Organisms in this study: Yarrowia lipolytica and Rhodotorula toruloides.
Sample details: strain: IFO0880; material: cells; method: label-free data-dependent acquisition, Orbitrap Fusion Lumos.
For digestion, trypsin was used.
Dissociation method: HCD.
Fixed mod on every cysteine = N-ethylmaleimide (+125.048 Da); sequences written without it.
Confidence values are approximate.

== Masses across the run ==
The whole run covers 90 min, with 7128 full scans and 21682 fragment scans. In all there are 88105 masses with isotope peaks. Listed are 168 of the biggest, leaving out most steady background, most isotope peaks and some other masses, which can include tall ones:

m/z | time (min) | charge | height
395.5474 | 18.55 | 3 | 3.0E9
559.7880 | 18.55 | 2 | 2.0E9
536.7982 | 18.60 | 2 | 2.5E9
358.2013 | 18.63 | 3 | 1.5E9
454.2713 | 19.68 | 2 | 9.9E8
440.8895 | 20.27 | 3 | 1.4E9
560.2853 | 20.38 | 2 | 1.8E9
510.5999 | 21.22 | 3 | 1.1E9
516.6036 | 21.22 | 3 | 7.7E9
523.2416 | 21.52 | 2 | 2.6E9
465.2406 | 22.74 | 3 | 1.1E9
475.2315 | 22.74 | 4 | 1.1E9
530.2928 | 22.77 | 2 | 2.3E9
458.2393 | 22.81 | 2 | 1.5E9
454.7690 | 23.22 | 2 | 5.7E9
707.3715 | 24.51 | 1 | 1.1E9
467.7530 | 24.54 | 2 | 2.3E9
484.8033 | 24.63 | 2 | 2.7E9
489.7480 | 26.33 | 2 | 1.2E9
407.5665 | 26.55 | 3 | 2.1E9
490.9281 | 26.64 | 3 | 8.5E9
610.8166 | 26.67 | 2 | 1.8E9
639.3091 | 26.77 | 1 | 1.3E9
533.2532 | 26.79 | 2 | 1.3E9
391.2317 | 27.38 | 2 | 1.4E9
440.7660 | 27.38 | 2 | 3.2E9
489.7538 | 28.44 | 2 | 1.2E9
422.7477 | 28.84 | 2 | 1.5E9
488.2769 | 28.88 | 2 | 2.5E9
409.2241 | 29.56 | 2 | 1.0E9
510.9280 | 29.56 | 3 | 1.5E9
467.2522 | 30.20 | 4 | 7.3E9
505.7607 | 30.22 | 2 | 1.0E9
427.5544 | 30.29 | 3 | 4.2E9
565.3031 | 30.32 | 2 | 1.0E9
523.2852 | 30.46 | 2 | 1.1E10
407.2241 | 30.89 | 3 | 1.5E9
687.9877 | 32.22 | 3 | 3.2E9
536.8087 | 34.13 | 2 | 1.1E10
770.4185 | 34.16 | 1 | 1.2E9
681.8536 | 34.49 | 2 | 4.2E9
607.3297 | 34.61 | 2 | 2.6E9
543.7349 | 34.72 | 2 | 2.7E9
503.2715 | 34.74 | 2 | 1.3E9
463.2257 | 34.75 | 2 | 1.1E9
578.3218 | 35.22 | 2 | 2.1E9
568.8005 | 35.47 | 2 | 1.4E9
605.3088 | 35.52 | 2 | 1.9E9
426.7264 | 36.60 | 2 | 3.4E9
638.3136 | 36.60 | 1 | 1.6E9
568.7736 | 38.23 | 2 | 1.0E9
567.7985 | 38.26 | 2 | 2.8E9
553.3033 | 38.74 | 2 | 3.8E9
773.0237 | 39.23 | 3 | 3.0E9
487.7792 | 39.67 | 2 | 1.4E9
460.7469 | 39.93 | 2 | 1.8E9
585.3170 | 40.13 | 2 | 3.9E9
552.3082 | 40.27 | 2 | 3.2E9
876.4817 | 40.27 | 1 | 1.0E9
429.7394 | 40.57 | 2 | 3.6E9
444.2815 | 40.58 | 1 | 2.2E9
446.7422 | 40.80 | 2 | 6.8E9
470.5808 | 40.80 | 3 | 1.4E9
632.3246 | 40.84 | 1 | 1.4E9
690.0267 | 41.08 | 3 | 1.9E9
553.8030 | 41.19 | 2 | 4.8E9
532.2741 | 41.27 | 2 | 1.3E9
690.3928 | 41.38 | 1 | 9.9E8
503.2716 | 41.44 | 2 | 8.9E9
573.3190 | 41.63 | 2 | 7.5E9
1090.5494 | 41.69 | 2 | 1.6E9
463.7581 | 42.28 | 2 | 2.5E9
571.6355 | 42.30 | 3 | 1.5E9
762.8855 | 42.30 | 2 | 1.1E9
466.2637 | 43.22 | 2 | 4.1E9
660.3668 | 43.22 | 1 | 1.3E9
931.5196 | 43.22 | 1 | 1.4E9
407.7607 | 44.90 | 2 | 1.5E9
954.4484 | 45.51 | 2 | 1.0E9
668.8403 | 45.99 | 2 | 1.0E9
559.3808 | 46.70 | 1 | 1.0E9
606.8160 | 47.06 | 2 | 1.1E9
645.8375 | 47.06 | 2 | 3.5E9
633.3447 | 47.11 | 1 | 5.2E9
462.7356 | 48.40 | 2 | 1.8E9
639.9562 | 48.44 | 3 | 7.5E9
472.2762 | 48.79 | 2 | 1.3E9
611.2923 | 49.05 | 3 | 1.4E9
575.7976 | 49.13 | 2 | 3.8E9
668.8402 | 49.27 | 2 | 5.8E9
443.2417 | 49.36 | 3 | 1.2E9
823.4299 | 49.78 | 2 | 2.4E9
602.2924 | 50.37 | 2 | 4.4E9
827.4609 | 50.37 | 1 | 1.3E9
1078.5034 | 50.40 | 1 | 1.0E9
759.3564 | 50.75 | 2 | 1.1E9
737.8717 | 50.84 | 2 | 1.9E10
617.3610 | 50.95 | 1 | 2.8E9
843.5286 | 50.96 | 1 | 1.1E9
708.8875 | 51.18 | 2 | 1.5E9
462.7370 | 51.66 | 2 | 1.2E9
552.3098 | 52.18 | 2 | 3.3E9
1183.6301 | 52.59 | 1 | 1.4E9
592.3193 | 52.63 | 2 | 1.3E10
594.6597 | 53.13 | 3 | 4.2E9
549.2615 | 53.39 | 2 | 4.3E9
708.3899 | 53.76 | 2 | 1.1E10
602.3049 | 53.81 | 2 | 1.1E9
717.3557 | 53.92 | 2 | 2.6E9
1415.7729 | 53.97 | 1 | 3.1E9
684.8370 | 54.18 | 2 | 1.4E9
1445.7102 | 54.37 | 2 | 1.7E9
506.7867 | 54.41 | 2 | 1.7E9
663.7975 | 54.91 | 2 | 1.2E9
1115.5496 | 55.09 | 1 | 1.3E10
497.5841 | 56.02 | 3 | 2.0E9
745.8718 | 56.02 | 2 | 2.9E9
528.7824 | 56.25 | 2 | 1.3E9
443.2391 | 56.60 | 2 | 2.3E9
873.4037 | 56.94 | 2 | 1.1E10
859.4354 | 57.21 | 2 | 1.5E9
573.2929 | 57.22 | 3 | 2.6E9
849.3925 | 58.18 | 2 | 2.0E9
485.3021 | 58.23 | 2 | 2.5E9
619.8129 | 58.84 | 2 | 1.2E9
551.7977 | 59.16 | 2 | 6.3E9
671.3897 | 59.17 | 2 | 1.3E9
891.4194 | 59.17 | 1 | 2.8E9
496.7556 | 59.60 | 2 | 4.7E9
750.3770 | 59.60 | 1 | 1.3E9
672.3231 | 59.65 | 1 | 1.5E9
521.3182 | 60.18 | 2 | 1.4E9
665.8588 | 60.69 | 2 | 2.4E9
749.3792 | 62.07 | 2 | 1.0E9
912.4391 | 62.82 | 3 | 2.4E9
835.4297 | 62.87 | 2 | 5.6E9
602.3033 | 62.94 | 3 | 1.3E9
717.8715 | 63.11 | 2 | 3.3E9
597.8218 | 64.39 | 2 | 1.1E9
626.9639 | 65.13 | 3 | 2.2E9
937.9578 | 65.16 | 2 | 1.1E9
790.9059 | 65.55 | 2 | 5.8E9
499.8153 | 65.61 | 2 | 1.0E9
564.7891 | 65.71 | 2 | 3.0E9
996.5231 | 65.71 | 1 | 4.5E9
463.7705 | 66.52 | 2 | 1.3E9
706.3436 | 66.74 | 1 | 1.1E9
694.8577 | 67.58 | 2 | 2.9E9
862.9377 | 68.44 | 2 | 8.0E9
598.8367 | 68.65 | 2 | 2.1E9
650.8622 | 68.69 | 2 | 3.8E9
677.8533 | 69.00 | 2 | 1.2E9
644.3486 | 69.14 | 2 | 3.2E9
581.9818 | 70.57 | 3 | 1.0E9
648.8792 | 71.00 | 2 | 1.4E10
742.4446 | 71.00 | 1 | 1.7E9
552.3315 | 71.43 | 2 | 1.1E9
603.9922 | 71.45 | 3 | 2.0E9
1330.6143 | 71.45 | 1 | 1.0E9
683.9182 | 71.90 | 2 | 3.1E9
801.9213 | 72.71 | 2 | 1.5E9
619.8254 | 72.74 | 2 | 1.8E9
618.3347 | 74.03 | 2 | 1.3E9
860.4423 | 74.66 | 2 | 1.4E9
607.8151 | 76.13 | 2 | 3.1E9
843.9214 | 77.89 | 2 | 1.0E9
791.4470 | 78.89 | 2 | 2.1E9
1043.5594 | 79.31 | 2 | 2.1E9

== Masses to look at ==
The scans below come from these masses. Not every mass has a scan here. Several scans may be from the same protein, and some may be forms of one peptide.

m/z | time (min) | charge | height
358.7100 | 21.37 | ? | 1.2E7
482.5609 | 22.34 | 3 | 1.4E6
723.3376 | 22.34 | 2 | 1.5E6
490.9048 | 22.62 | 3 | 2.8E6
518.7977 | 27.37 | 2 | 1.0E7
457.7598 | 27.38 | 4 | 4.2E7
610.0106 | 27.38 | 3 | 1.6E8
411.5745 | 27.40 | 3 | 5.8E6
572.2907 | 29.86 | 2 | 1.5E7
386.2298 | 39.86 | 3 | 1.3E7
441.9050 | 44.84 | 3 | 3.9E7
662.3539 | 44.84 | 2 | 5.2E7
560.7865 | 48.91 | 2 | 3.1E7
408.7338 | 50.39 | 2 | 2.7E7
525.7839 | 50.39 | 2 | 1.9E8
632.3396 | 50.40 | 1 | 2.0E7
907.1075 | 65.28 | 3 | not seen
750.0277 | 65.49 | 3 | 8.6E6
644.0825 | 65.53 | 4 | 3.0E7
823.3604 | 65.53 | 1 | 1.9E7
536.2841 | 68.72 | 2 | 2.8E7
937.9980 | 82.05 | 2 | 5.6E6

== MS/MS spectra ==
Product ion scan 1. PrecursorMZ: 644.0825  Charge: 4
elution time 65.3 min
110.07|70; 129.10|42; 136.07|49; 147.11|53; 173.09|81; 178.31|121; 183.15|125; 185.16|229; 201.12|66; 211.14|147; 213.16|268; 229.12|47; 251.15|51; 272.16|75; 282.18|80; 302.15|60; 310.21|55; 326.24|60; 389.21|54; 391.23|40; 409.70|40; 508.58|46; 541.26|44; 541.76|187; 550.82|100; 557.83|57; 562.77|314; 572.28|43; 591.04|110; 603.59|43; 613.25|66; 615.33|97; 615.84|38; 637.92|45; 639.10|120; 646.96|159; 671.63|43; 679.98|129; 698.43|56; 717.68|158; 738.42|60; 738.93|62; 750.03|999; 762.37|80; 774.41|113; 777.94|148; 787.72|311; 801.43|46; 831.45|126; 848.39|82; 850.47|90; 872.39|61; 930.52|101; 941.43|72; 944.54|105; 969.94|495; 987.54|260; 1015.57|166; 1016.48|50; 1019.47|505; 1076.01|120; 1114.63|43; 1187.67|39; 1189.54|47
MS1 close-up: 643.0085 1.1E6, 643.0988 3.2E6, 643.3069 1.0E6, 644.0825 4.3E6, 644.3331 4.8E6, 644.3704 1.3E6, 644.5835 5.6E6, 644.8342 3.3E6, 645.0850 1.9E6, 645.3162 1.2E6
Labelled peaks: 147.11 [y1] | 1016.48 [y9] | 762.37 [y13(2+)] | 508.58 [y13(3+)] | 848.39 [y15(2+)] | 941.43 [y17(2+)] | 969.94 [y18(2+)] | 646.96 [y18(3+)] | 1019.47 [y19(2+)] | 679.98 [y19(3+)] | 1076.01 [y20(2+)] | 717.68 [y20(3+)] | 750.03 [y21(3+)] | 562.77 [y21(4+)] | 787.72 [y22(3+)] | 591.04 [y22(4+)] | 213.16 [b2] | 326.24 [b3] | 129.10 [y1-H2O] | 201.12 [y2-NH3] | 302.15 [y5-NH3(2+)] | 185.16 [a2] | 183.15 [int(LP-CO)] | 211.14 [int(LP)] | 310.21 [int(VLP)] | 110.07 [imm H]
Peptide: LVLPLVGGEGDVHRDPNANEWSAK
P(correct): 90%

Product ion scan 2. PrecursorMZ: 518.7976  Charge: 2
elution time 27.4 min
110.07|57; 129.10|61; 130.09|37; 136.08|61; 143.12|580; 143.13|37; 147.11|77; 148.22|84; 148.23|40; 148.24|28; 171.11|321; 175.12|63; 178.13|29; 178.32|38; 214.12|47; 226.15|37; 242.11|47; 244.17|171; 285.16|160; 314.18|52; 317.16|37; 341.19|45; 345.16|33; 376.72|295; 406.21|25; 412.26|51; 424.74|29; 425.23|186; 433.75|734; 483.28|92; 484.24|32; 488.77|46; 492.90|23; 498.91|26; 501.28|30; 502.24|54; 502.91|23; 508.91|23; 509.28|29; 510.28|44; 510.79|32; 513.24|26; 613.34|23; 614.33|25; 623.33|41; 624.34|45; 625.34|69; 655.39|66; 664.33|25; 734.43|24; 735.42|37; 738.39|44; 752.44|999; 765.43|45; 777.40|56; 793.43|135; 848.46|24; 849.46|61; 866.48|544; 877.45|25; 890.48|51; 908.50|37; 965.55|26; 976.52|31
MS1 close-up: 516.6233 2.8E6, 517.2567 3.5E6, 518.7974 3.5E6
Labelled peaks: 147.11 [y1] | 244.17 [y2] | 412.26 [y4] | 655.39 [y6] | 752.44 [y7] | 376.72 [y7(2+)] | 866.48 [y8] | 433.75 [y8(2+)] | 965.55 [y9] | 483.28 [y9(2+)] | 171.11 [b2] | 285.16 [b3] | 625.34 [b6] | 793.43 [b8] | 890.48 [b9] | 129.10 [y1-H2O] | 130.09 [y1-NH3] | 226.15 [y2-H2O] | 734.43 [y7-H2O] | 735.42 [y7-NH3] | 849.46 [y8-NH3] | 424.74 [y8-H2O(2+)] | 425.23 [y8-NH3(2+)] | 143.12 [a2] | 765.43 [a8] | 510.28 [p-NH3(2+)] | 214.12 [int(VN)] | 341.19 [int(PSR)] | 509.28 [int(PSRPA)]
Peptide: AVNPSRPAPK
P(correct): 99%

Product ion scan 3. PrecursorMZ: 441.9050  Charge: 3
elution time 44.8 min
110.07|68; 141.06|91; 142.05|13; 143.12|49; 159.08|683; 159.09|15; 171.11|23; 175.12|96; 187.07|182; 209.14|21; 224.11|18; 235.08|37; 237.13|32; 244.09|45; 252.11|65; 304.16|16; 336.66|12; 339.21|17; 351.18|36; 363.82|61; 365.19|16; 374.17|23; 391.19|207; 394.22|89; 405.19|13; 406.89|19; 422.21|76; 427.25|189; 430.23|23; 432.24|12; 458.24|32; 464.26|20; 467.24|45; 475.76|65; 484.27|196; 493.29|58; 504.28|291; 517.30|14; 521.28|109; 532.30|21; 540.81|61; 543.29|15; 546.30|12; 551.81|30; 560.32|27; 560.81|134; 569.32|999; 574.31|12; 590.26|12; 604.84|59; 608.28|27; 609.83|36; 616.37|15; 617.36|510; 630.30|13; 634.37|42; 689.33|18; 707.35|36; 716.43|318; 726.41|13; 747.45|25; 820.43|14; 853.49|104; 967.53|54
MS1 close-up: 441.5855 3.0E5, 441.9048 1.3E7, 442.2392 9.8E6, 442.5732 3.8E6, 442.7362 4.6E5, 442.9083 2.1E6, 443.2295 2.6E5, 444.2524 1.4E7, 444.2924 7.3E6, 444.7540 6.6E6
Labelled peaks: 175.12 [y1] | 304.16 [y2] | 391.19 [y3] | 504.28 [y4] | 617.36 [y5] | 716.43 [y6] | 853.49 [y7] | 427.25 [y7(2+)] | 967.53 [y8] | 484.27 [y8(2+)] | 540.81 [y9(2+)] | 569.32 [y10(2+)] | 604.84 [y11(2+)] | 187.07 [b2] | 244.09 [b3] | 608.28 [b6] | 707.35 [b7] | 820.43 [b8] | 374.17 [y3-NH3] | 475.76 [y8-NH3(2+)] | 532.30 [y9-NH3(2+)] | 560.32 [y10-H2O(2+)] | 560.81 [y10-NH3(2+)] | 590.26 [b6-H2O] | 689.33 [b7-H2O] | 159.08 [a2] | 143.12 [int(GL-CO)] | 171.11 [int(GL)] | 209.14 [int(HV-CO)] | 224.11 [int(NH-CO)] | 237.13 [int(HV)] | 252.11 [int(NH)] | 351.18 [int(NHV)] | 365.19 [int(LNH)] | 422.21 [int(GLNH)] | 464.26 [int(LNHV)] | 110.07 [imm H]
Peptide: DAGLNHVIISER
P(correct): 99%

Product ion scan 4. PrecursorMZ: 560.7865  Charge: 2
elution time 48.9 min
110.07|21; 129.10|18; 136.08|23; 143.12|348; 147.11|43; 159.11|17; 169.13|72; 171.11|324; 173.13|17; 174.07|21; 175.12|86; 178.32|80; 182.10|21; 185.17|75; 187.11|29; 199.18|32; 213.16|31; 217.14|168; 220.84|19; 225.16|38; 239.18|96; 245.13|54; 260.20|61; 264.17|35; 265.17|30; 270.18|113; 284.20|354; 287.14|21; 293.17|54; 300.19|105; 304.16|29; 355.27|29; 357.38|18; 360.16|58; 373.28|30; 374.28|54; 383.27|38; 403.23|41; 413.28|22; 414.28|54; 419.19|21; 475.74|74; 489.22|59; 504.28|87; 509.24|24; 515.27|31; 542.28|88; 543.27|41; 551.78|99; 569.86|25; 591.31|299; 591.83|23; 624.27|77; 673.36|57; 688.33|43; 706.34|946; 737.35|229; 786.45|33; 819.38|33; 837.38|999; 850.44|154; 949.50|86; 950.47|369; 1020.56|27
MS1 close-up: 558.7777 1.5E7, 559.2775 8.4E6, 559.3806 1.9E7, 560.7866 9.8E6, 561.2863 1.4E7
Labelled peaks: 175.12 [y1] | 304.16 [y2] | 403.23 [y3] | 504.28 [y4] | 591.31 [y5] | 706.34 [y6] | 837.38 [y7] | 950.47 [y8] | 475.74 [y8(2+)] | 171.11 [b2] | 284.20 [b3] | 287.14 [y2-NH3] | 688.33 [y6-H2O] | 819.38 [y7-H2O] | 143.12 [a2] | 551.78 [p-H2O(2+)] | 217.14 [int(LM-CO)] | 245.13 [int(LM)] | 360.16 [int(LMD)]
Peptide: GLLMDSTVER
P(correct): 99%

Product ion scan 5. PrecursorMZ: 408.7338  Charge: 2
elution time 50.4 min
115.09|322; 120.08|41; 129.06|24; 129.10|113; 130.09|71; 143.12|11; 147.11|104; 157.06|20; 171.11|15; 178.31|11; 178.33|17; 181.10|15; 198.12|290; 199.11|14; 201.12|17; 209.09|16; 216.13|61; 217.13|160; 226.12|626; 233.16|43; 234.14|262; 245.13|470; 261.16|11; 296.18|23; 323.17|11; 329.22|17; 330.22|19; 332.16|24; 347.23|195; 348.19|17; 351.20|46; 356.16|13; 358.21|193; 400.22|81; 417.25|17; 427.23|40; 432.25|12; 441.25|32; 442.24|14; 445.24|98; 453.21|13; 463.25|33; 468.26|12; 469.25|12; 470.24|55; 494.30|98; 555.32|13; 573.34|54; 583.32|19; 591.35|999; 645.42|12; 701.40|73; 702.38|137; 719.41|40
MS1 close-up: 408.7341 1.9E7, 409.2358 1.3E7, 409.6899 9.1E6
Labelled peaks: 147.11 [y1] | 234.14 [y2] | 347.23 [y3] | 494.30 [y4] | 591.35 [y5] | 296.18 [y5(2+)] | 719.41 [y6] | 226.12 [b2] | 323.17 [b3] | 470.24 [b4] | 583.32 [b5] | 129.10 [y1-H2O] | 130.09 [y1-NH3] | 216.13 [y2-H2O] | 329.22 [y3-H2O] | 573.34 [y5-H2O] | 701.40 [y6-H2O] | 702.38 [y6-NH3] | 351.20 [y6-H2O(2+)] | 209.09 [b2-NH3] | 453.21 [b4-NH3] | 198.12 [a2] | 442.24 [a4] | 555.32 [a5] | 400.22 [p-NH3(2+)] | 201.12 [int(IS)] | 217.13 [int(PF-CO)] | 233.16 [int(FI-CO)] | 245.13 [int(PF)] | 261.16 [int(FI)] | 348.19 [int(FIS)] | 358.21 [int(PFI)] | 445.24 [int(PFIS)] | 120.08 [imm F]
Peptide: PQPFISK
P(correct): 99%

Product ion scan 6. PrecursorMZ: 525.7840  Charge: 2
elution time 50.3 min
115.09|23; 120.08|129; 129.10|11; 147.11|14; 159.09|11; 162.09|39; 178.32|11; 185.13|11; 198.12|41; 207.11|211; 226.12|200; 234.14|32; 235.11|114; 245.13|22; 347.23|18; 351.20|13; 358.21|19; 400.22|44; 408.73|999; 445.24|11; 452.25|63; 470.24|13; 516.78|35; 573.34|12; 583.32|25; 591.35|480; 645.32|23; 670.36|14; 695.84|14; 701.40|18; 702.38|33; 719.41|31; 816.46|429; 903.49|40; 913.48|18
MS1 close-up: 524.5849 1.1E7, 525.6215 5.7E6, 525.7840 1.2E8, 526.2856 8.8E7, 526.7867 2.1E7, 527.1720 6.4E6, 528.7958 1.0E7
Against scan 5, the neutral mass is about 234.10 Da heavier. The two peak together, so the shorter may have broken off the longer in the ion source. The peaks in common include that scan's y1, y2, y3, y5 and y6.
Labelled peaks: 147.11 [y1] | 234.14 [y2] | 347.23 [y3] | 591.35 [y5] | 719.41 [y6] | 816.46 [y7] | 408.73 [y7(2+)] | 903.49 [y8] | 452.25 [y8(2+)] | 235.11 [b2] | 129.10 [y1-H2O] | 573.34 [y5-H2O] | 701.40 [y6-H2O] | 702.38 [y6-NH3] | 351.20 [y6-H2O(2+)] | 400.22 [y7-NH3(2+)] | 207.11 [a2] | 516.78 [p-H2O(2+)] | 198.12 [int(PQ-CO)] | 226.12 [int(PQ)] | 245.13 [int(PF)] | 358.21 [int(PFI)] | 445.24 [int(PFIS)] | 470.24 [int(PQPF)] | 583.32 [int(PQPFI)] | 670.36 [int(PQPFIS)] | 120.08 [imm F]
Peptide: FSPQPFISK
P(correct): 99%

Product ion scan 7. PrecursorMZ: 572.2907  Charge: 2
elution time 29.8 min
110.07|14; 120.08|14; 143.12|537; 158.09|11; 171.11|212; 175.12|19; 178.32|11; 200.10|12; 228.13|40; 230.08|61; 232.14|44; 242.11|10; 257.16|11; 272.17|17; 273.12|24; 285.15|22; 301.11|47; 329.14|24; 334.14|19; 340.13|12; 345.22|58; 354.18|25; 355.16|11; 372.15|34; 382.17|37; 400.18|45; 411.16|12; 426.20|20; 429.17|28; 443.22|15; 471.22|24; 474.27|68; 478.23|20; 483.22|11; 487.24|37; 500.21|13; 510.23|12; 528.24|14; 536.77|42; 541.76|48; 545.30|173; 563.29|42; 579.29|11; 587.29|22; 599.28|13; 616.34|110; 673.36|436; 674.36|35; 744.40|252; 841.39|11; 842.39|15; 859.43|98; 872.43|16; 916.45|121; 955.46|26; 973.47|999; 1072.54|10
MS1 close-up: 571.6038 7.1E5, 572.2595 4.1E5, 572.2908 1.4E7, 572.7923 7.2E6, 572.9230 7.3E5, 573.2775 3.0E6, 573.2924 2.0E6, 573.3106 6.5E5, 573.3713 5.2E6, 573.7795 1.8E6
Labelled peaks: 175.12 [y1] | 232.14 [y2] | 345.22 [y3] | 474.27 [y4] | 545.30 [y5] | 616.34 [y6] | 673.36 [y7] | 744.40 [y8] | 859.43 [y9] | 916.45 [y10] | 973.47 [y11] | 487.24 [y11(2+)] | 1072.54 [y12] | 536.77 [y12(2+)] | 171.11 [b2] | 228.13 [b3] | 285.15 [b4] | 400.18 [b5] | 471.22 [b6] | 528.24 [b7] | 599.28 [b8] | 158.09 [y1-NH3] | 955.46 [y11-H2O] | 478.23 [y11-H2O(2+)] | 382.17 [b5-H2O] | 510.23 [b7-H2O] | 143.12 [a2] | 257.16 [a4] | 443.22 [a6] | 563.29 [p-H2O(2+)] | 200.10 [int(AGA)] | 230.08 [int(GGD)] | 301.11 [int(GGDA)] | 329.14 [int(VGGD)]
Peptide: AVGGDAGAAELGR
P(correct): 99%

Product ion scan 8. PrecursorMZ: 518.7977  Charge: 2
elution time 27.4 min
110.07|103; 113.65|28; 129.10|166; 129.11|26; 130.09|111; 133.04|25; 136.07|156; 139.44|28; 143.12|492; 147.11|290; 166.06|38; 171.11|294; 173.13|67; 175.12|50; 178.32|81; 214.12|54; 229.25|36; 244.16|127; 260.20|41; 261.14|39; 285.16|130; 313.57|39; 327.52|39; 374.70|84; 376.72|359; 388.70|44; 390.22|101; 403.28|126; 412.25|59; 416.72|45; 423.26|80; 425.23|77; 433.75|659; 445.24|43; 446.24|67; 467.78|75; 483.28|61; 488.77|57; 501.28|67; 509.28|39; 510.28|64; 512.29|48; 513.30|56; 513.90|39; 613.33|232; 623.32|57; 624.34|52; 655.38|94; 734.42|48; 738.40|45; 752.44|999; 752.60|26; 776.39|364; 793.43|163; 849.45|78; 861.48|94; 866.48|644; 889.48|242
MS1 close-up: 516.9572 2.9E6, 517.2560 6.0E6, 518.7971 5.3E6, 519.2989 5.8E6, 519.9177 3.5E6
The same precursor as scan 2 and at about the same time. Shared peaks include scan 2's y2, y4, y6, y7, y7(2+), y8, y8(2+) and y9(2+).
Labelled peaks: 147.11 [y1] | 244.16 [y2] | 412.25 [y4] | 655.38 [y6] | 752.44 [y7] | 376.72 [y7(2+)] | 866.48 [y8] | 433.75 [y8(2+)] | 483.28 [y9(2+)] | 171.11 [b2] | 285.16 [b3] | 793.43 [b8] | 129.10 [y1-H2O] | 130.09 [y1-NH3] | 734.42 [y7-H2O] | 849.45 [y8-NH3] | 425.23 [y8-NH3(2+)] | 388.70 [b8-NH3(2+)] | 143.12 [a2] | 510.28 [p-NH3(2+)] | 214.12 [int(VN)] | 509.28 [int(PSRPA)]
Peptide: AVNPSRPAPK
P(correct): 99%

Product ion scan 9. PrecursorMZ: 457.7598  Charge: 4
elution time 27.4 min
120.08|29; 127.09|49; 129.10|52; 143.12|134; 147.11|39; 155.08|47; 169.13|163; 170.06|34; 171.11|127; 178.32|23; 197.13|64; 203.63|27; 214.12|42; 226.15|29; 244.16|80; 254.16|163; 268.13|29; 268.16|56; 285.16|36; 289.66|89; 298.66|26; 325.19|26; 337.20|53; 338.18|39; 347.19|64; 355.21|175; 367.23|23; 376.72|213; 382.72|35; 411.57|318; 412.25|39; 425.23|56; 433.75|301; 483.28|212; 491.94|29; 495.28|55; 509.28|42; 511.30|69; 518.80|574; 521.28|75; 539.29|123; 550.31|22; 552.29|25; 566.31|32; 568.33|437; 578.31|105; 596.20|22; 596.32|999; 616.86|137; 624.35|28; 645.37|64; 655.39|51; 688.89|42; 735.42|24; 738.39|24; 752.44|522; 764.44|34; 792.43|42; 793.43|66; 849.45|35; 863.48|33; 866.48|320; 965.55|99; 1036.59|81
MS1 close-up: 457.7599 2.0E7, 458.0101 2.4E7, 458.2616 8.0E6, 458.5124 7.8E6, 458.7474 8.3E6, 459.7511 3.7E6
Compared with scan 8, this peptide measures about 791.43 Da heavier. The two peak together, so the shorter may have broken off the longer in the ion source. The peaks in common include that scan's y2, y4, y6, y7, y7(2+), y8, y8(2+) and y9(2+).
Labelled peaks: 147.11 [y1] | 244.16 [y2] | 412.25 [y4] | 655.39 [y6] | 752.44 [y7] | 376.72 [y7(2+)] | 866.48 [y8] | 433.75 [y8(2+)] | 965.55 [y9] | 483.28 [y9(2+)] | 1036.59 [y10] | 518.80 [y10(2+)] | 568.33 [y11(2+)] | 616.86 [y12(2+)] | 411.57 [y12(3+)] | 645.37 [y13(2+)] | 688.89 [y14(2+)] | 491.94 [y15(3+)] | 254.16 [b2] | 355.21 [b3] | 539.29 [b5] | 596.32 [b6] | 298.66 [b6(2+)] | 347.19 [b7(2+)] | 792.43 [b8] | 863.48 [b9] | 129.10 [y1-H2O] | 226.15 [y2-H2O] | 735.42 [y7-NH3] | 849.45 [y8-NH3] | 425.23 [y8-NH3(2+)] | 337.20 [b3-H2O] | 338.18 [b3-NH3] | 521.28 [b5-H2O] | 578.31 [b6-H2O] | 289.66 [b6-H2O(2+)] | 511.30 [a5] | 764.44 [a8] | 127.09 [int(GP-CO)] | 143.12 [int(VA-CO)] | 155.08 [int(GP)] | 169.13 [int(PV-CO)] | 171.11 [int(VA)] | 197.13 [int(PV)] | 214.12 [int(VN)] | 268.16 [int(PVA)] | 285.16 [int(AVN)] | 325.19 [int(GPVA)] | 367.23 [int(PVAV)] | 509.28 [int(PSRPA)]
Peptide: RPTPSGPVAVNPSRPAPK
P(correct): 99%

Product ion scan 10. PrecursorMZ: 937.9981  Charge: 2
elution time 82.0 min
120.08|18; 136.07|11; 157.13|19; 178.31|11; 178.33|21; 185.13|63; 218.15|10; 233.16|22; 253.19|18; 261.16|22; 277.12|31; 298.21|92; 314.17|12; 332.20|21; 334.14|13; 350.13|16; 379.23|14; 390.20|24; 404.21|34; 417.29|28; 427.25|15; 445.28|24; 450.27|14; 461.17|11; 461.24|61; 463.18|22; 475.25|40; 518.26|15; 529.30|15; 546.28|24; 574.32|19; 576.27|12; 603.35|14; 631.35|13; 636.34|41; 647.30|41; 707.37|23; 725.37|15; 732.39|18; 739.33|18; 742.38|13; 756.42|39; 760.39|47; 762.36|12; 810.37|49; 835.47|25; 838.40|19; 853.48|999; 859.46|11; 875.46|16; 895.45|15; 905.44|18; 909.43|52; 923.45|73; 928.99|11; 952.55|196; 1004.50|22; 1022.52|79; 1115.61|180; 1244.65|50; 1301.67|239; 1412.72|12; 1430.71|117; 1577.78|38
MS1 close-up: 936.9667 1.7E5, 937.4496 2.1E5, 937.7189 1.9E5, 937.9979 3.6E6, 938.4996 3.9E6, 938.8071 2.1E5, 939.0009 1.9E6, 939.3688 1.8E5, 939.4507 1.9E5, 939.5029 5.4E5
Labelled peaks: 218.15 [y2] | 404.21 [y4] | 475.25 [y5] | 546.28 [y6] | 756.42 [y8] | 853.48 [y9] | 952.55 [y10] | 1115.61 [y11] | 1244.65 [y12] | 1301.67 [y13] | 1430.71 [y14] | 1577.78 [y15] | 185.13 [b2] | 298.21 [b3] | 445.28 [b4] | 574.32 [b5] | 631.35 [b6] | 760.39 [b7] | 923.45 [b8] | 1022.52 [b9] | 835.47 [y9-H2O] | 742.38 [b7-H2O] | 905.44 [b8-H2O] | 1004.50 [b9-H2O] | 157.13 [a2] | 417.29 [a4] | 603.35 [a6] | 732.39 [a7] | 895.45 [a8] | 928.99 [p-H2O(2+)] | 233.16 [int(LF-CO)] | 261.16 [int(LF)] | 277.12 [int(FE)] | 332.20 [int(ALF)] | 334.14 [int(FEG)] | 350.13 [int(GEY)] | 379.23 [int(PPLA)] | 390.20 [int(LFE)] | 461.24 [int(ALFE)] | 463.18 [int(FEGE)] | 120.08 [imm F] | 136.07 [imm Y]
Peptide: IALFEGEYVPPLAAGEAK
P(correct): 99%

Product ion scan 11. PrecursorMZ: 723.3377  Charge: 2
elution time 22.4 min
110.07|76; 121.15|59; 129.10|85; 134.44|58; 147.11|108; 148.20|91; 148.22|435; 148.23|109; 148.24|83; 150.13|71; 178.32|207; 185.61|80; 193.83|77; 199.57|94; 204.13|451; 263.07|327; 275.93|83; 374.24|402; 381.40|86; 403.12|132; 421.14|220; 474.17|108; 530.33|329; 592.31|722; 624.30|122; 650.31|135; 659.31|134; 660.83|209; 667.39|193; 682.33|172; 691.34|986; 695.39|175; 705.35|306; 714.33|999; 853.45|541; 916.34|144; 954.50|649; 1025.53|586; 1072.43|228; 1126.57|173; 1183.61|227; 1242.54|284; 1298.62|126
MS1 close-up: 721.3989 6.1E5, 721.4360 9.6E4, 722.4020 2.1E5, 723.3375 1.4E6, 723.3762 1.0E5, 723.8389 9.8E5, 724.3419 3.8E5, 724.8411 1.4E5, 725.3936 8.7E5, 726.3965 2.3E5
Labelled peaks: 147.11 [y1] | 204.13 [y2] | 374.24 [y4] | 530.33 [y6] | 667.39 [y7] | 853.45 [y9] | 954.50 [y10] | 1025.53 [y11] | 1126.57 [y12] | 1183.61 [y13] | 592.31 [y13(2+)] | 1298.62 [y14] | 263.07 [b2] | 421.14 [b4] | 916.34 [b9] | 1072.43 [b11] | 1242.54 [b13] | 129.10 [y1-H2O] | 403.12 [b4-H2O] | 474.17 [b5-H2O] | 691.34 [p-CH4SO(2+)] | 714.33 [p-H2O(2+)] | 110.07 [imm H]
Peptide: M(ox)DGTATGEHGVGIGK
P(correct): 99%

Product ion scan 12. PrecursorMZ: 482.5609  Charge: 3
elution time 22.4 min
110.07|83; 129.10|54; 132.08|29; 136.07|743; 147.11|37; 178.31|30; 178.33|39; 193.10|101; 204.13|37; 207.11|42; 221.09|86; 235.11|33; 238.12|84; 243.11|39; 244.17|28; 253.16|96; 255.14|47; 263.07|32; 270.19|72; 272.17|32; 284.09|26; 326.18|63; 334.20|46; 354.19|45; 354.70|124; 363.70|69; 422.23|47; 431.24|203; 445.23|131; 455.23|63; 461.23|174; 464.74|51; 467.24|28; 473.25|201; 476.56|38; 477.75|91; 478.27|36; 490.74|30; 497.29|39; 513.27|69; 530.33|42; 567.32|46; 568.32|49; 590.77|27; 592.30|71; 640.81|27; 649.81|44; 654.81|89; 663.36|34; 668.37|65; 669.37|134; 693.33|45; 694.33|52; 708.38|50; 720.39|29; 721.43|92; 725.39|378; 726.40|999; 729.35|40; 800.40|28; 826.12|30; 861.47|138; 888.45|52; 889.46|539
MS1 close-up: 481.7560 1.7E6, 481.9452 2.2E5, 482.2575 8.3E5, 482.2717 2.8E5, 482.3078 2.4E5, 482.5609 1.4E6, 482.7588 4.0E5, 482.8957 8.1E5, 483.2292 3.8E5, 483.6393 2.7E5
Same neutral mass as scan 11, at another charge and at about the same time. Recurring here: that scan's b2, y1, y2, y6 and y13(2+).
Labelled peaks: 147.11 [y1] | 204.13 [y2] | 530.33 [y6] | 334.20 [y7(2+)] | 477.75 [y10(2+)] | 513.27 [y11(2+)] | 592.30 [y13(2+)] | 649.81 [y14(2+)] | 263.07 [b2] | 129.10 [y1-H2O] | 640.81 [y14-H2O(2+)] | 461.23 [p-CH4SO(3+)] | 110.07 [imm H]
Peptide: M(ox)DGTATGEHGVGIGK
P(correct): 90%

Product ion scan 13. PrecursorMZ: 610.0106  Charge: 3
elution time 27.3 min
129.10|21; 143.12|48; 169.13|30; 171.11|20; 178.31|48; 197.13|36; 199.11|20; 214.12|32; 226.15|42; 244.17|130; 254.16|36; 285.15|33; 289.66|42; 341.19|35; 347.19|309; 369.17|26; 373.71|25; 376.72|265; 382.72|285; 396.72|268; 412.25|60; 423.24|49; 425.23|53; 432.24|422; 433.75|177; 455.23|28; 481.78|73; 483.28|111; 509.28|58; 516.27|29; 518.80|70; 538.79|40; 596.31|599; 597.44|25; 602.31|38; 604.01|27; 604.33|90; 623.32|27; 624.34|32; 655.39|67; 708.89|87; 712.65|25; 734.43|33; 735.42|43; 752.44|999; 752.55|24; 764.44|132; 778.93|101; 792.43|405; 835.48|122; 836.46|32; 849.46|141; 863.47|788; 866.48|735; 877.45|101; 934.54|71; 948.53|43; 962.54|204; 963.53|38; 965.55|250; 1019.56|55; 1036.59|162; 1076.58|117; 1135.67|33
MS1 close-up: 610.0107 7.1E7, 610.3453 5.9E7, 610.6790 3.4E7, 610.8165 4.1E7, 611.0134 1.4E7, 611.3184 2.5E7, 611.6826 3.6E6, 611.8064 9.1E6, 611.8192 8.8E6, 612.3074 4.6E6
Same neutral mass as scan 9, in a different charge state and at about the same time. Shared peaks include scan 9's y7, y7(2+), y8, y8(2+), y9, y9(2+), y10 and y10(2+).
Labelled peaks: 244.17 [y2] | 412.25 [y4] | 655.39 [y6] | 752.44 [y7] | 376.72 [y7(2+)] | 866.48 [y8] | 433.75 [y8(2+)] | 965.55 [y9] | 483.28 [y9(2+)] | 1036.59 [y10] | 518.80 [y10(2+)] | 1135.67 [y11] | 836.46 [y17(2+)] | 254.16 [b2] | 596.31 [b6] | 347.19 [b7(2+)] | 792.43 [b8] | 396.72 [b8(2+)] | 863.47 [b9] | 432.24 [b9(2+)] | 962.54 [b10] | 481.78 [b10(2+)] | 1076.58 [b11] | 538.79 [b11(2+)] | 708.89 [b14(2+)] | 129.10 [y1-H2O] | 226.15 [y2-H2O] | 734.43 [y7-H2O] | 735.42 [y7-NH3] | 849.46 [y8-NH3] | 425.23 [y8-NH3(2+)] | 948.53 [y9-NH3] | 1019.56 [y10-NH3] | 778.93 [y16-H2O(2+)] | 289.66 [b6-H2O(2+)] | 423.24 [b9-H2O(2+)] | 764.44 [a8] | 835.48 [a9] | 934.54 [a10] | 604.01 [p-H2O(3+)] | 604.33 [p-NH3(3+)] | 143.12 [int(VA-CO)] | 169.13 [int(PV-CO)] | 171.11 [int(VA)] | 197.13 [int(PV)] | 199.11 [int(PT)] | 214.12 [int(VN)] | 285.15 [int(AVN)] | 341.19 [int(PSR)]
Peptide: RPTPSGPVAVNPSRPAPK
P(correct): 99%

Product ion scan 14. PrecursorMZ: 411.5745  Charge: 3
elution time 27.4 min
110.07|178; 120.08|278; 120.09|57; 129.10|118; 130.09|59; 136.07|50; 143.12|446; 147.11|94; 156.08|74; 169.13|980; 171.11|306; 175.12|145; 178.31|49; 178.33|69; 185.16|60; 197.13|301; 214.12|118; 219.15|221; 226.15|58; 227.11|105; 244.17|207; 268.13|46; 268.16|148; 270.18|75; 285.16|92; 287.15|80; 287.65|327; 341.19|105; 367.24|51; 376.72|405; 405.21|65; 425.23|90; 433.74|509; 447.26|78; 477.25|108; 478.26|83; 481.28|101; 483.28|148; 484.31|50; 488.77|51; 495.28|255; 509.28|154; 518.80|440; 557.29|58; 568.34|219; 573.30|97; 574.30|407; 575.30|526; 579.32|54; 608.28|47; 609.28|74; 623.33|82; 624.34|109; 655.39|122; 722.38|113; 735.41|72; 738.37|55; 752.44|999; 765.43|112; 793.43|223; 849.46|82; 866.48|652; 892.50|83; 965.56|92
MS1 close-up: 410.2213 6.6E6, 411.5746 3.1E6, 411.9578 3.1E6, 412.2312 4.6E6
Relative to scan 8, the neutral mass is about 196.12 Da heavier. The peaks in common include that scan's y1, y2, y6, y7, y7(2+), y8, y8(2+) and y9(2+). Shifted by that mass: scan 8's b2 to 367.24 (b4 here).
Labelled peaks: 147.11 [y1] | 244.17 [y2] | 655.39 [y6] | 752.44 [y7] | 376.72 [y7(2+)] | 866.48 [y8] | 433.74 [y8(2+)] | 965.56 [y9] | 483.28 [y9(2+)] | 518.80 [y10(2+)] | 568.34 [y11(2+)] | 197.13 [b2] | 268.16 [b3] | 367.24 [b4] | 495.28 [b10(2+)] | 129.10 [y1-H2O] | 130.09 [y1-NH3] | 226.15 [y2-H2O] | 735.41 [y7-NH3] | 849.46 [y8-NH3] | 425.23 [y8-NH3(2+)] | 169.13 [a2] | 143.12 [int(VA-CO)] | 171.11 [int(VA)] | 214.12 [int(VN)] | 270.18 [int(VAV)] | 285.16 [int(AVN)] | 341.19 [int(PSR)] | 509.28 [int(PSRPA)]
Peptide: PVAVNPSRPAPK
P(correct): 99%

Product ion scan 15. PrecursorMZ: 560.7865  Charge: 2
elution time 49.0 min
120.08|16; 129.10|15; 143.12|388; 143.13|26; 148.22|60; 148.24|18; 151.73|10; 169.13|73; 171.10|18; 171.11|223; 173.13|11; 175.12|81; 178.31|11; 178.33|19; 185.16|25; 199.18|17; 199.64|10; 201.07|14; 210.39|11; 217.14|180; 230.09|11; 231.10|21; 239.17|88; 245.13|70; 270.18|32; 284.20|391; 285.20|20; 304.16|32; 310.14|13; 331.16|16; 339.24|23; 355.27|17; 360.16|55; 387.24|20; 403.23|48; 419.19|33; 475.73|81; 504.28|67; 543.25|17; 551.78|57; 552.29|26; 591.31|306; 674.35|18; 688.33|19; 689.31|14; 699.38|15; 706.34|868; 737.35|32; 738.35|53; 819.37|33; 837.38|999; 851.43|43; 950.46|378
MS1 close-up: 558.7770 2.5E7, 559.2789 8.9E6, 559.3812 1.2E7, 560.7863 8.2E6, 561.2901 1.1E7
The same precursor as scan 4 and at about the same time. The peaks in common include scan 4's y2, y3, y4, y5, y6, y7, y8 and y8(2+).
Labelled peaks: 175.12 [y1] | 304.16 [y2] | 403.23 [y3] | 504.28 [y4] | 591.31 [y5] | 706.34 [y6] | 837.38 [y7] | 419.19 [y7(2+)] | 950.46 [y8] | 475.73 [y8(2+)] | 171.11 [b2] | 284.20 [b3] | 688.33 [y6-H2O] | 689.31 [y6-NH3] | 819.37 [y7-H2O] | 143.12 [a2] | 551.78 [p-H2O(2+)] | 217.14 [int(LM-CO)] | 245.13 [int(LM)] | 360.16 [int(LMD)]
Peptide: GLLMDSTVER
P(correct): 99%

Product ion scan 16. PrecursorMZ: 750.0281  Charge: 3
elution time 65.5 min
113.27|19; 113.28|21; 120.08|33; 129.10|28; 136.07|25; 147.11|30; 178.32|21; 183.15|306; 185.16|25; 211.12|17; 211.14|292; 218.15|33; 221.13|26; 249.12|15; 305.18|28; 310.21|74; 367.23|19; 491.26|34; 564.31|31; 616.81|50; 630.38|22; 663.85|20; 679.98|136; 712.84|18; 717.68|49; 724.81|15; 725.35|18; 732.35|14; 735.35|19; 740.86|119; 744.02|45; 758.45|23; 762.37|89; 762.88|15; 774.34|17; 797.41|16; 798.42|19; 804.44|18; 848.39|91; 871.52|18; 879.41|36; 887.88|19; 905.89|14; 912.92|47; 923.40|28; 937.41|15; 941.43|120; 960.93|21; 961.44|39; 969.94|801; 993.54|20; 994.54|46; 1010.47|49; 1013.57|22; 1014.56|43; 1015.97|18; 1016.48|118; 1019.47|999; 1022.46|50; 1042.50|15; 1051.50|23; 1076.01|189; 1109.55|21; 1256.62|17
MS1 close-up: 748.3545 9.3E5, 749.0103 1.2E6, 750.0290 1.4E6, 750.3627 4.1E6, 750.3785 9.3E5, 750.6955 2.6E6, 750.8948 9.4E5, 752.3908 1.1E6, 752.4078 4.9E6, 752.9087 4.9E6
Relative to scan 1, the neutral mass is about 325.24 Da lighter. The peaks in common include scan 1's y13(2+), y15(2+), y17(2+), y18(2+), y19(2+), y19(3+), y20(2+) and y20(3+).
Labelled peaks: 147.11 [y1] | 218.15 [y2] | 305.18 [y3] | 491.26 [y4] | 1016.48 [y9] | 712.84 [y12(2+)] | 762.37 [y13(2+)] | 848.39 [y15(2+)] | 912.92 [y16(2+)] | 941.43 [y17(2+)] | 969.94 [y18(2+)] | 1019.47 [y19(2+)] | 679.98 [y19(3+)] | 1076.01 [y20(2+)] | 717.68 [y20(3+)] | 211.14 [b2] | 310.21 [b3] | 367.23 [b4] | 725.35 [b8] | 616.81 [b12(2+)] | 879.41 [b17(2+)] | 1015.97 [b19(2+)] | 1051.50 [b20(2+)] | 129.10 [y1-H2O] | 960.93 [y18-H2O(2+)] | 1010.47 [y19-H2O(2+)] | 183.15 [a2] | 744.02 [p-H2O(3+)] | 961.44 [y18-H2O(2+) M+1]
Peptide: PLVGGEGDVHRDPNANEWSAK
P(correct): 99%

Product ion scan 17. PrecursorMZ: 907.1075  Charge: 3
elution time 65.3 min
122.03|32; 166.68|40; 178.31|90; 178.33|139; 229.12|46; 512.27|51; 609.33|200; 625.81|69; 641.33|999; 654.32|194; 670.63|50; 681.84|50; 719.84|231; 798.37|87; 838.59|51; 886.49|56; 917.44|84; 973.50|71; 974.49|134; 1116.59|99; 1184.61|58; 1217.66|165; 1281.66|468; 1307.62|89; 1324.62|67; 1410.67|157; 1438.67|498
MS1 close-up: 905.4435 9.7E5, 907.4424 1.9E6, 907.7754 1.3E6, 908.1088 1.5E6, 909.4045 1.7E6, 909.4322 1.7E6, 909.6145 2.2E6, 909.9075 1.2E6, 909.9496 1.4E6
Labelled peaks: 917.44 [y9] | 1184.61 [y12] | 1281.66 [y13] | 641.33 [y13(2+)] | 798.37 [b10] | 625.81 [b16(2+)] | 654.32 [b17(2+)] | 1438.67 [b18] | 719.84 [b18(2+)] | 1217.66 [y13-CH4SO] | 609.33 [y13-CH4SO(2+)] | 229.12 [int(DL)]
Peptide: GGAGGRPGGMPGLGGAGMPPLGPGGM(ox)PDLSK
P(correct): 60%

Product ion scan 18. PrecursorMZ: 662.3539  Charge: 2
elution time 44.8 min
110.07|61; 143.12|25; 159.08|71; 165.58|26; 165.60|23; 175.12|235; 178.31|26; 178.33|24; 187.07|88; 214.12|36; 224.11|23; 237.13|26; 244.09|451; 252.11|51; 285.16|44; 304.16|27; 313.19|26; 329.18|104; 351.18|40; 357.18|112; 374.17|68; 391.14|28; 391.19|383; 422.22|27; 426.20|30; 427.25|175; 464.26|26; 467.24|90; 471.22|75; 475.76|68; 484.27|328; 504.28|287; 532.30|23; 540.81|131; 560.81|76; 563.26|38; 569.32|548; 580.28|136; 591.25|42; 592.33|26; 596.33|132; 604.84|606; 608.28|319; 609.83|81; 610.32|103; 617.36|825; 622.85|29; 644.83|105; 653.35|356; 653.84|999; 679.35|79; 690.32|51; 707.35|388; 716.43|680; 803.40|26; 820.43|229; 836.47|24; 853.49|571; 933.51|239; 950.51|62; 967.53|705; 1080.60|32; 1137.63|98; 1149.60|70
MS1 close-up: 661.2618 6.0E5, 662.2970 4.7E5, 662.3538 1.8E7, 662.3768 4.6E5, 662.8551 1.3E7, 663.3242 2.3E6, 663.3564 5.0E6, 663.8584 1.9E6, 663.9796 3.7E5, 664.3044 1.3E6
Same neutral mass as scan 3, in a different charge state and at about the same time. Recurring here: scan 3's y6, y7, y7(2+), y8, y8(2+), y9(2+), y10(2+) and y11(2+).
Labelled peaks: 175.12 [y1] | 304.16 [y2] | 391.19 [y3] | 504.28 [y4] | 617.36 [y5] | 716.43 [y6] | 853.49 [y7] | 427.25 [y7(2+)] | 967.53 [y8] | 484.27 [y8(2+)] | 540.81 [y9(2+)] | 1137.63 [y10] | 569.32 [y10(2+)] | 604.84 [y11(2+)] | 187.07 [b2] | 244.09 [b3] | 357.18 [b4] | 471.22 [b5] | 608.28 [b6] | 707.35 [b7] | 820.43 [b8] | 933.51 [b9] | 1149.60 [b11] | 374.17 [y3-NH3] | 950.51 [y8-NH3] | 475.76 [y8-NH3(2+)] | 532.30 [y9-NH3(2+)] | 560.81 [y10-NH3(2+)] | 596.33 [y11-NH3(2+)] | 591.25 [b6-NH3] | 690.32 [b7-NH3] | 803.40 [b8-NH3] | 159.08 [a2] | 329.18 [a4] | 580.28 [a6] | 679.35 [a7] | 653.35 [p-H2O(2+)] | 653.84 [p-NH3(2+)] | 224.11 [int(NH-CO)] | 237.13 [int(HV)] | 252.11 [int(NH)] | 285.16 [int(GLN)] | 351.18 [int(NHV)] | 464.26 [int(LNHV)] | 110.07 [imm H]
Peptide: DAGLNHVIISER
P(correct): 99%

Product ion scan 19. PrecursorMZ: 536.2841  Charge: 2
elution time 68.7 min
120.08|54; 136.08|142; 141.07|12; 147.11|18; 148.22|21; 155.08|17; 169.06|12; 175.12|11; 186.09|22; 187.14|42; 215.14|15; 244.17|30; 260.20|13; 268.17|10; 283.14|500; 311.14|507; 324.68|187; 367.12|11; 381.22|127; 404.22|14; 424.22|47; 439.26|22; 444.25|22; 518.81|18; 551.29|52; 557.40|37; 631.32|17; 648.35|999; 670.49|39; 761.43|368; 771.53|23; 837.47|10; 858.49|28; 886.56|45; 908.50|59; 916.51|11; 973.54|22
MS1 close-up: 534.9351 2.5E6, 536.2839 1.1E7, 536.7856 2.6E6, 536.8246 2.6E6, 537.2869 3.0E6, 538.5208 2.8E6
Labelled peaks: 175.12 [y1] | 404.22 [y3] | 551.29 [y4] | 648.35 [y5] | 324.68 [y5(2+)] | 761.43 [y6] | 381.22 [y6(2+)] | 908.50 [y7] | 311.14 [b2] | 424.22 [b3] | 631.32 [y5-NH3] | 283.14 [a2] | 120.08 [imm F] | 136.08 [imm Y]
Peptide: YFLPFQTR
P(correct): 99%

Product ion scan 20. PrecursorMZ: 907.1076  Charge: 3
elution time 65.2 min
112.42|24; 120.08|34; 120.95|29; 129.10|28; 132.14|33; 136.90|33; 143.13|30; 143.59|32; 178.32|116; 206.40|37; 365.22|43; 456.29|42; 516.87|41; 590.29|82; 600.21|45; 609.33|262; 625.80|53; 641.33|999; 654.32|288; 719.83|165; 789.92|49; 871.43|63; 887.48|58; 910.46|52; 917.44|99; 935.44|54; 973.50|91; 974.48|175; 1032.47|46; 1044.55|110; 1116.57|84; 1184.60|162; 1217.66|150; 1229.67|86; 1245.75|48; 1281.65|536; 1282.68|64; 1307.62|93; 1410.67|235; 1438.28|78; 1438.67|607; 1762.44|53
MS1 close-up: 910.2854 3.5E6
Labelled peaks: 917.44 [y9] | 974.48 [y10] | 1184.60 [y12] | 1281.65 [y13] | 641.33 [y13(2+)] | 590.29 [b15(2+)] | 625.80 [b16(2+)] | 1307.62 [b17] | 654.32 [b17(2+)] | 1438.67 [b18] | 719.83 [b18(2+)] | 910.46 [y10-CH4SO] | 1217.66 [y13-CH4SO] | 609.33 [y13-CH4SO(2+)] | 1410.67 [a18] | 365.22 [int(PPLG)]
Peptide: GGAGGRPGGMPGLGGAGMPPLGPGGM(ox)PDLSK
P(correct): 60%

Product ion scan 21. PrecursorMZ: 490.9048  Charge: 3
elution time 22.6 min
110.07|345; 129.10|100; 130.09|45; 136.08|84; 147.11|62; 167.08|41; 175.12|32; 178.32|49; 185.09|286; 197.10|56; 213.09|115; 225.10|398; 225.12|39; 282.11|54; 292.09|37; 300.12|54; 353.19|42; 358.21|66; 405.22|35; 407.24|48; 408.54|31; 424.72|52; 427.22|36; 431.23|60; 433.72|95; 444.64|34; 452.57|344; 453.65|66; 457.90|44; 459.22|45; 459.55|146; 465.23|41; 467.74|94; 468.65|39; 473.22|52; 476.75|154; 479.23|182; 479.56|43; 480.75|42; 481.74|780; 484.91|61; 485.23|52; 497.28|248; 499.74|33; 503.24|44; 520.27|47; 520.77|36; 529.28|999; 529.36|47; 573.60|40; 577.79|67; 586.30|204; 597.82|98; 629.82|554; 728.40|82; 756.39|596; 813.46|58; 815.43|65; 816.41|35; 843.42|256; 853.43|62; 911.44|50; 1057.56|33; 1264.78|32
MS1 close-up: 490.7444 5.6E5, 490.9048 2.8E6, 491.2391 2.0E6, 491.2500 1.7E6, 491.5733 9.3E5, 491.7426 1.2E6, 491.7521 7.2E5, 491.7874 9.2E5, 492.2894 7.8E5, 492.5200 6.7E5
Labelled peaks: 147.11 [y1] | 358.21 [y3] | 813.46 [y7] | 407.24 [y7(2+)] | 480.75 [y8(2+)] | 1057.56 [y9] | 529.28 [y9(2+)] | 586.30 [y10(2+)] | 629.82 [y11(2+)] | 452.57 [y12(3+)] | 213.09 [b2] | 300.12 [b3] | 129.10 [y1-H2O] | 130.09 [y1-NH3] | 497.28 [y9-CH4SO(2+)] | 520.27 [y9-H2O(2+)] | 520.77 [y9-NH3(2+)] | 577.79 [y10-NH3(2+)] | 597.82 [y11-CH4SO(2+)] | 282.11 [b3-H2O] | 185.09 [a2] | 484.91 [p-H2O(3+)] | 485.23 [p-NH3(3+)]
Peptide: DPSNPM(ox)GLREPNK
P(correct): 99%

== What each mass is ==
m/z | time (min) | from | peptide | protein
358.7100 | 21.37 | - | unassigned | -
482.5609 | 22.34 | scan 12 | M(ox)DGTATGEHGVGIGK | D-lactate dehydrogenase (cytochrome) (A0A2T0AE67)
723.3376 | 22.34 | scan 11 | M(ox)DGTATGEHGVGIGK | D-lactate dehydrogenase (cytochrome) (A0A2T0AE67)
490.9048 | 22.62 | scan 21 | DPSNPM(ox)GLREPNK | signal-recognition-particle GTPase (A0A0K3CGN9)
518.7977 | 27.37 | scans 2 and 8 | AVNPSRPAPK | D-lactate dehydrogenase (cytochrome) (A0A2T0AE67)
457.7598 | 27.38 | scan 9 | RPTPSGPVAVNPSRPAPK | D-lactate dehydrogenase (cytochrome) (A0A2T0AE67)
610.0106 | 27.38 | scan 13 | RPTPSGPVAVNPSRPAPK | D-lactate dehydrogenase (cytochrome) (A0A2T0AE67)
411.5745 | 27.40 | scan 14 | PVAVNPSRPAPK | D-lactate dehydrogenase (cytochrome) (A0A2T0AE67)
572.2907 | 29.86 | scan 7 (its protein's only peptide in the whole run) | AVGGDAGAAELGR | Protein arginine methyltransferase NDUFAF7 (A0A0K3CNK0) (rests on one peptide)
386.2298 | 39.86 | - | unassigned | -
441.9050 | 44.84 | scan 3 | DAGLNHVIISER | U3 small nucleolar RNA-associated protein 14 (A0A2T0A970)
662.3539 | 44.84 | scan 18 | DAGLNHVIISER | U3 small nucleolar RNA-associated protein 14 (A0A2T0A970)
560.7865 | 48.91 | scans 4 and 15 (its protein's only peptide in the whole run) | GLLMDSTVER | Glycosyltransferase family 25 protein (A0A2T0ACK0) (rests on one peptide)
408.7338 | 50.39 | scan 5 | PQPFISK | signal-recognition-particle GTPase (A0A0K3CGN9)
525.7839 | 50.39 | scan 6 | FSPQPFISK | signal-recognition-particle GTPase (A0A0K3CGN9)
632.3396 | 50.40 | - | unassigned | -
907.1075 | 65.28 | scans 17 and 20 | GGAGGRPGGMPGLGGAGMPPLGPGGM(ox)PDLSK (uncertain) | signal-recognition-particle GTPase (A0A0K3CGN9), if the peptide is right
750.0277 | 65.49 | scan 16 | PLVGGEGDVHRDPNANEWSAK | U3 small nucleolar RNA-associated protein 14 (A0A2T0A970)
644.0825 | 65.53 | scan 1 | LVLPLVGGEGDVHRDPNANEWSAK | U3 small nucleolar RNA-associated protein 14 (A0A2T0A970)
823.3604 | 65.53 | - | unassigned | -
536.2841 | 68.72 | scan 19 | YFLPFQTR | Thioesterase domain-containing protein (A0A2T0A213)
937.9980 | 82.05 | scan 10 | IALFEGEYVPPLAAGEAK | Thioesterase domain-containing protein (A0A2T0A213)

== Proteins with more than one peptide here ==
- Scans 1, 3, 16 and 18: 3 peptides of U3 small nucleolar RNA-associated protein 14 (AAT19DRAFT_14891, A0A2T0A970). These scans cover residues 429-452 and 1009-1020 of its 1084 residues.
- Scans 2, 8, 9, 11, 12, 13 and 14: 4 peptides of D-lactate dehydrogenase (cytochrome) (AAT19DRAFT_13328, A0A2T0AE67). These scans cover residues 32-49 and 535-549 of its 593 residues.
- Scans 5, 6 and 21: 3 peptides of signal-recognition-particle GTPase (FGENESH: predicted gene_3.628, A0A0K3CGN9). These scans cover residues 300-308 and 458-470 of its 612 residues. Scans 17 and 20 may belong here too.
- Scans 10 and 19: 2 peptides of Thioesterase domain-containing protein (AAT19DRAFT_9383, A0A2T0A213). These scans cover residues 68-75 and 154-171 of its 243 residues.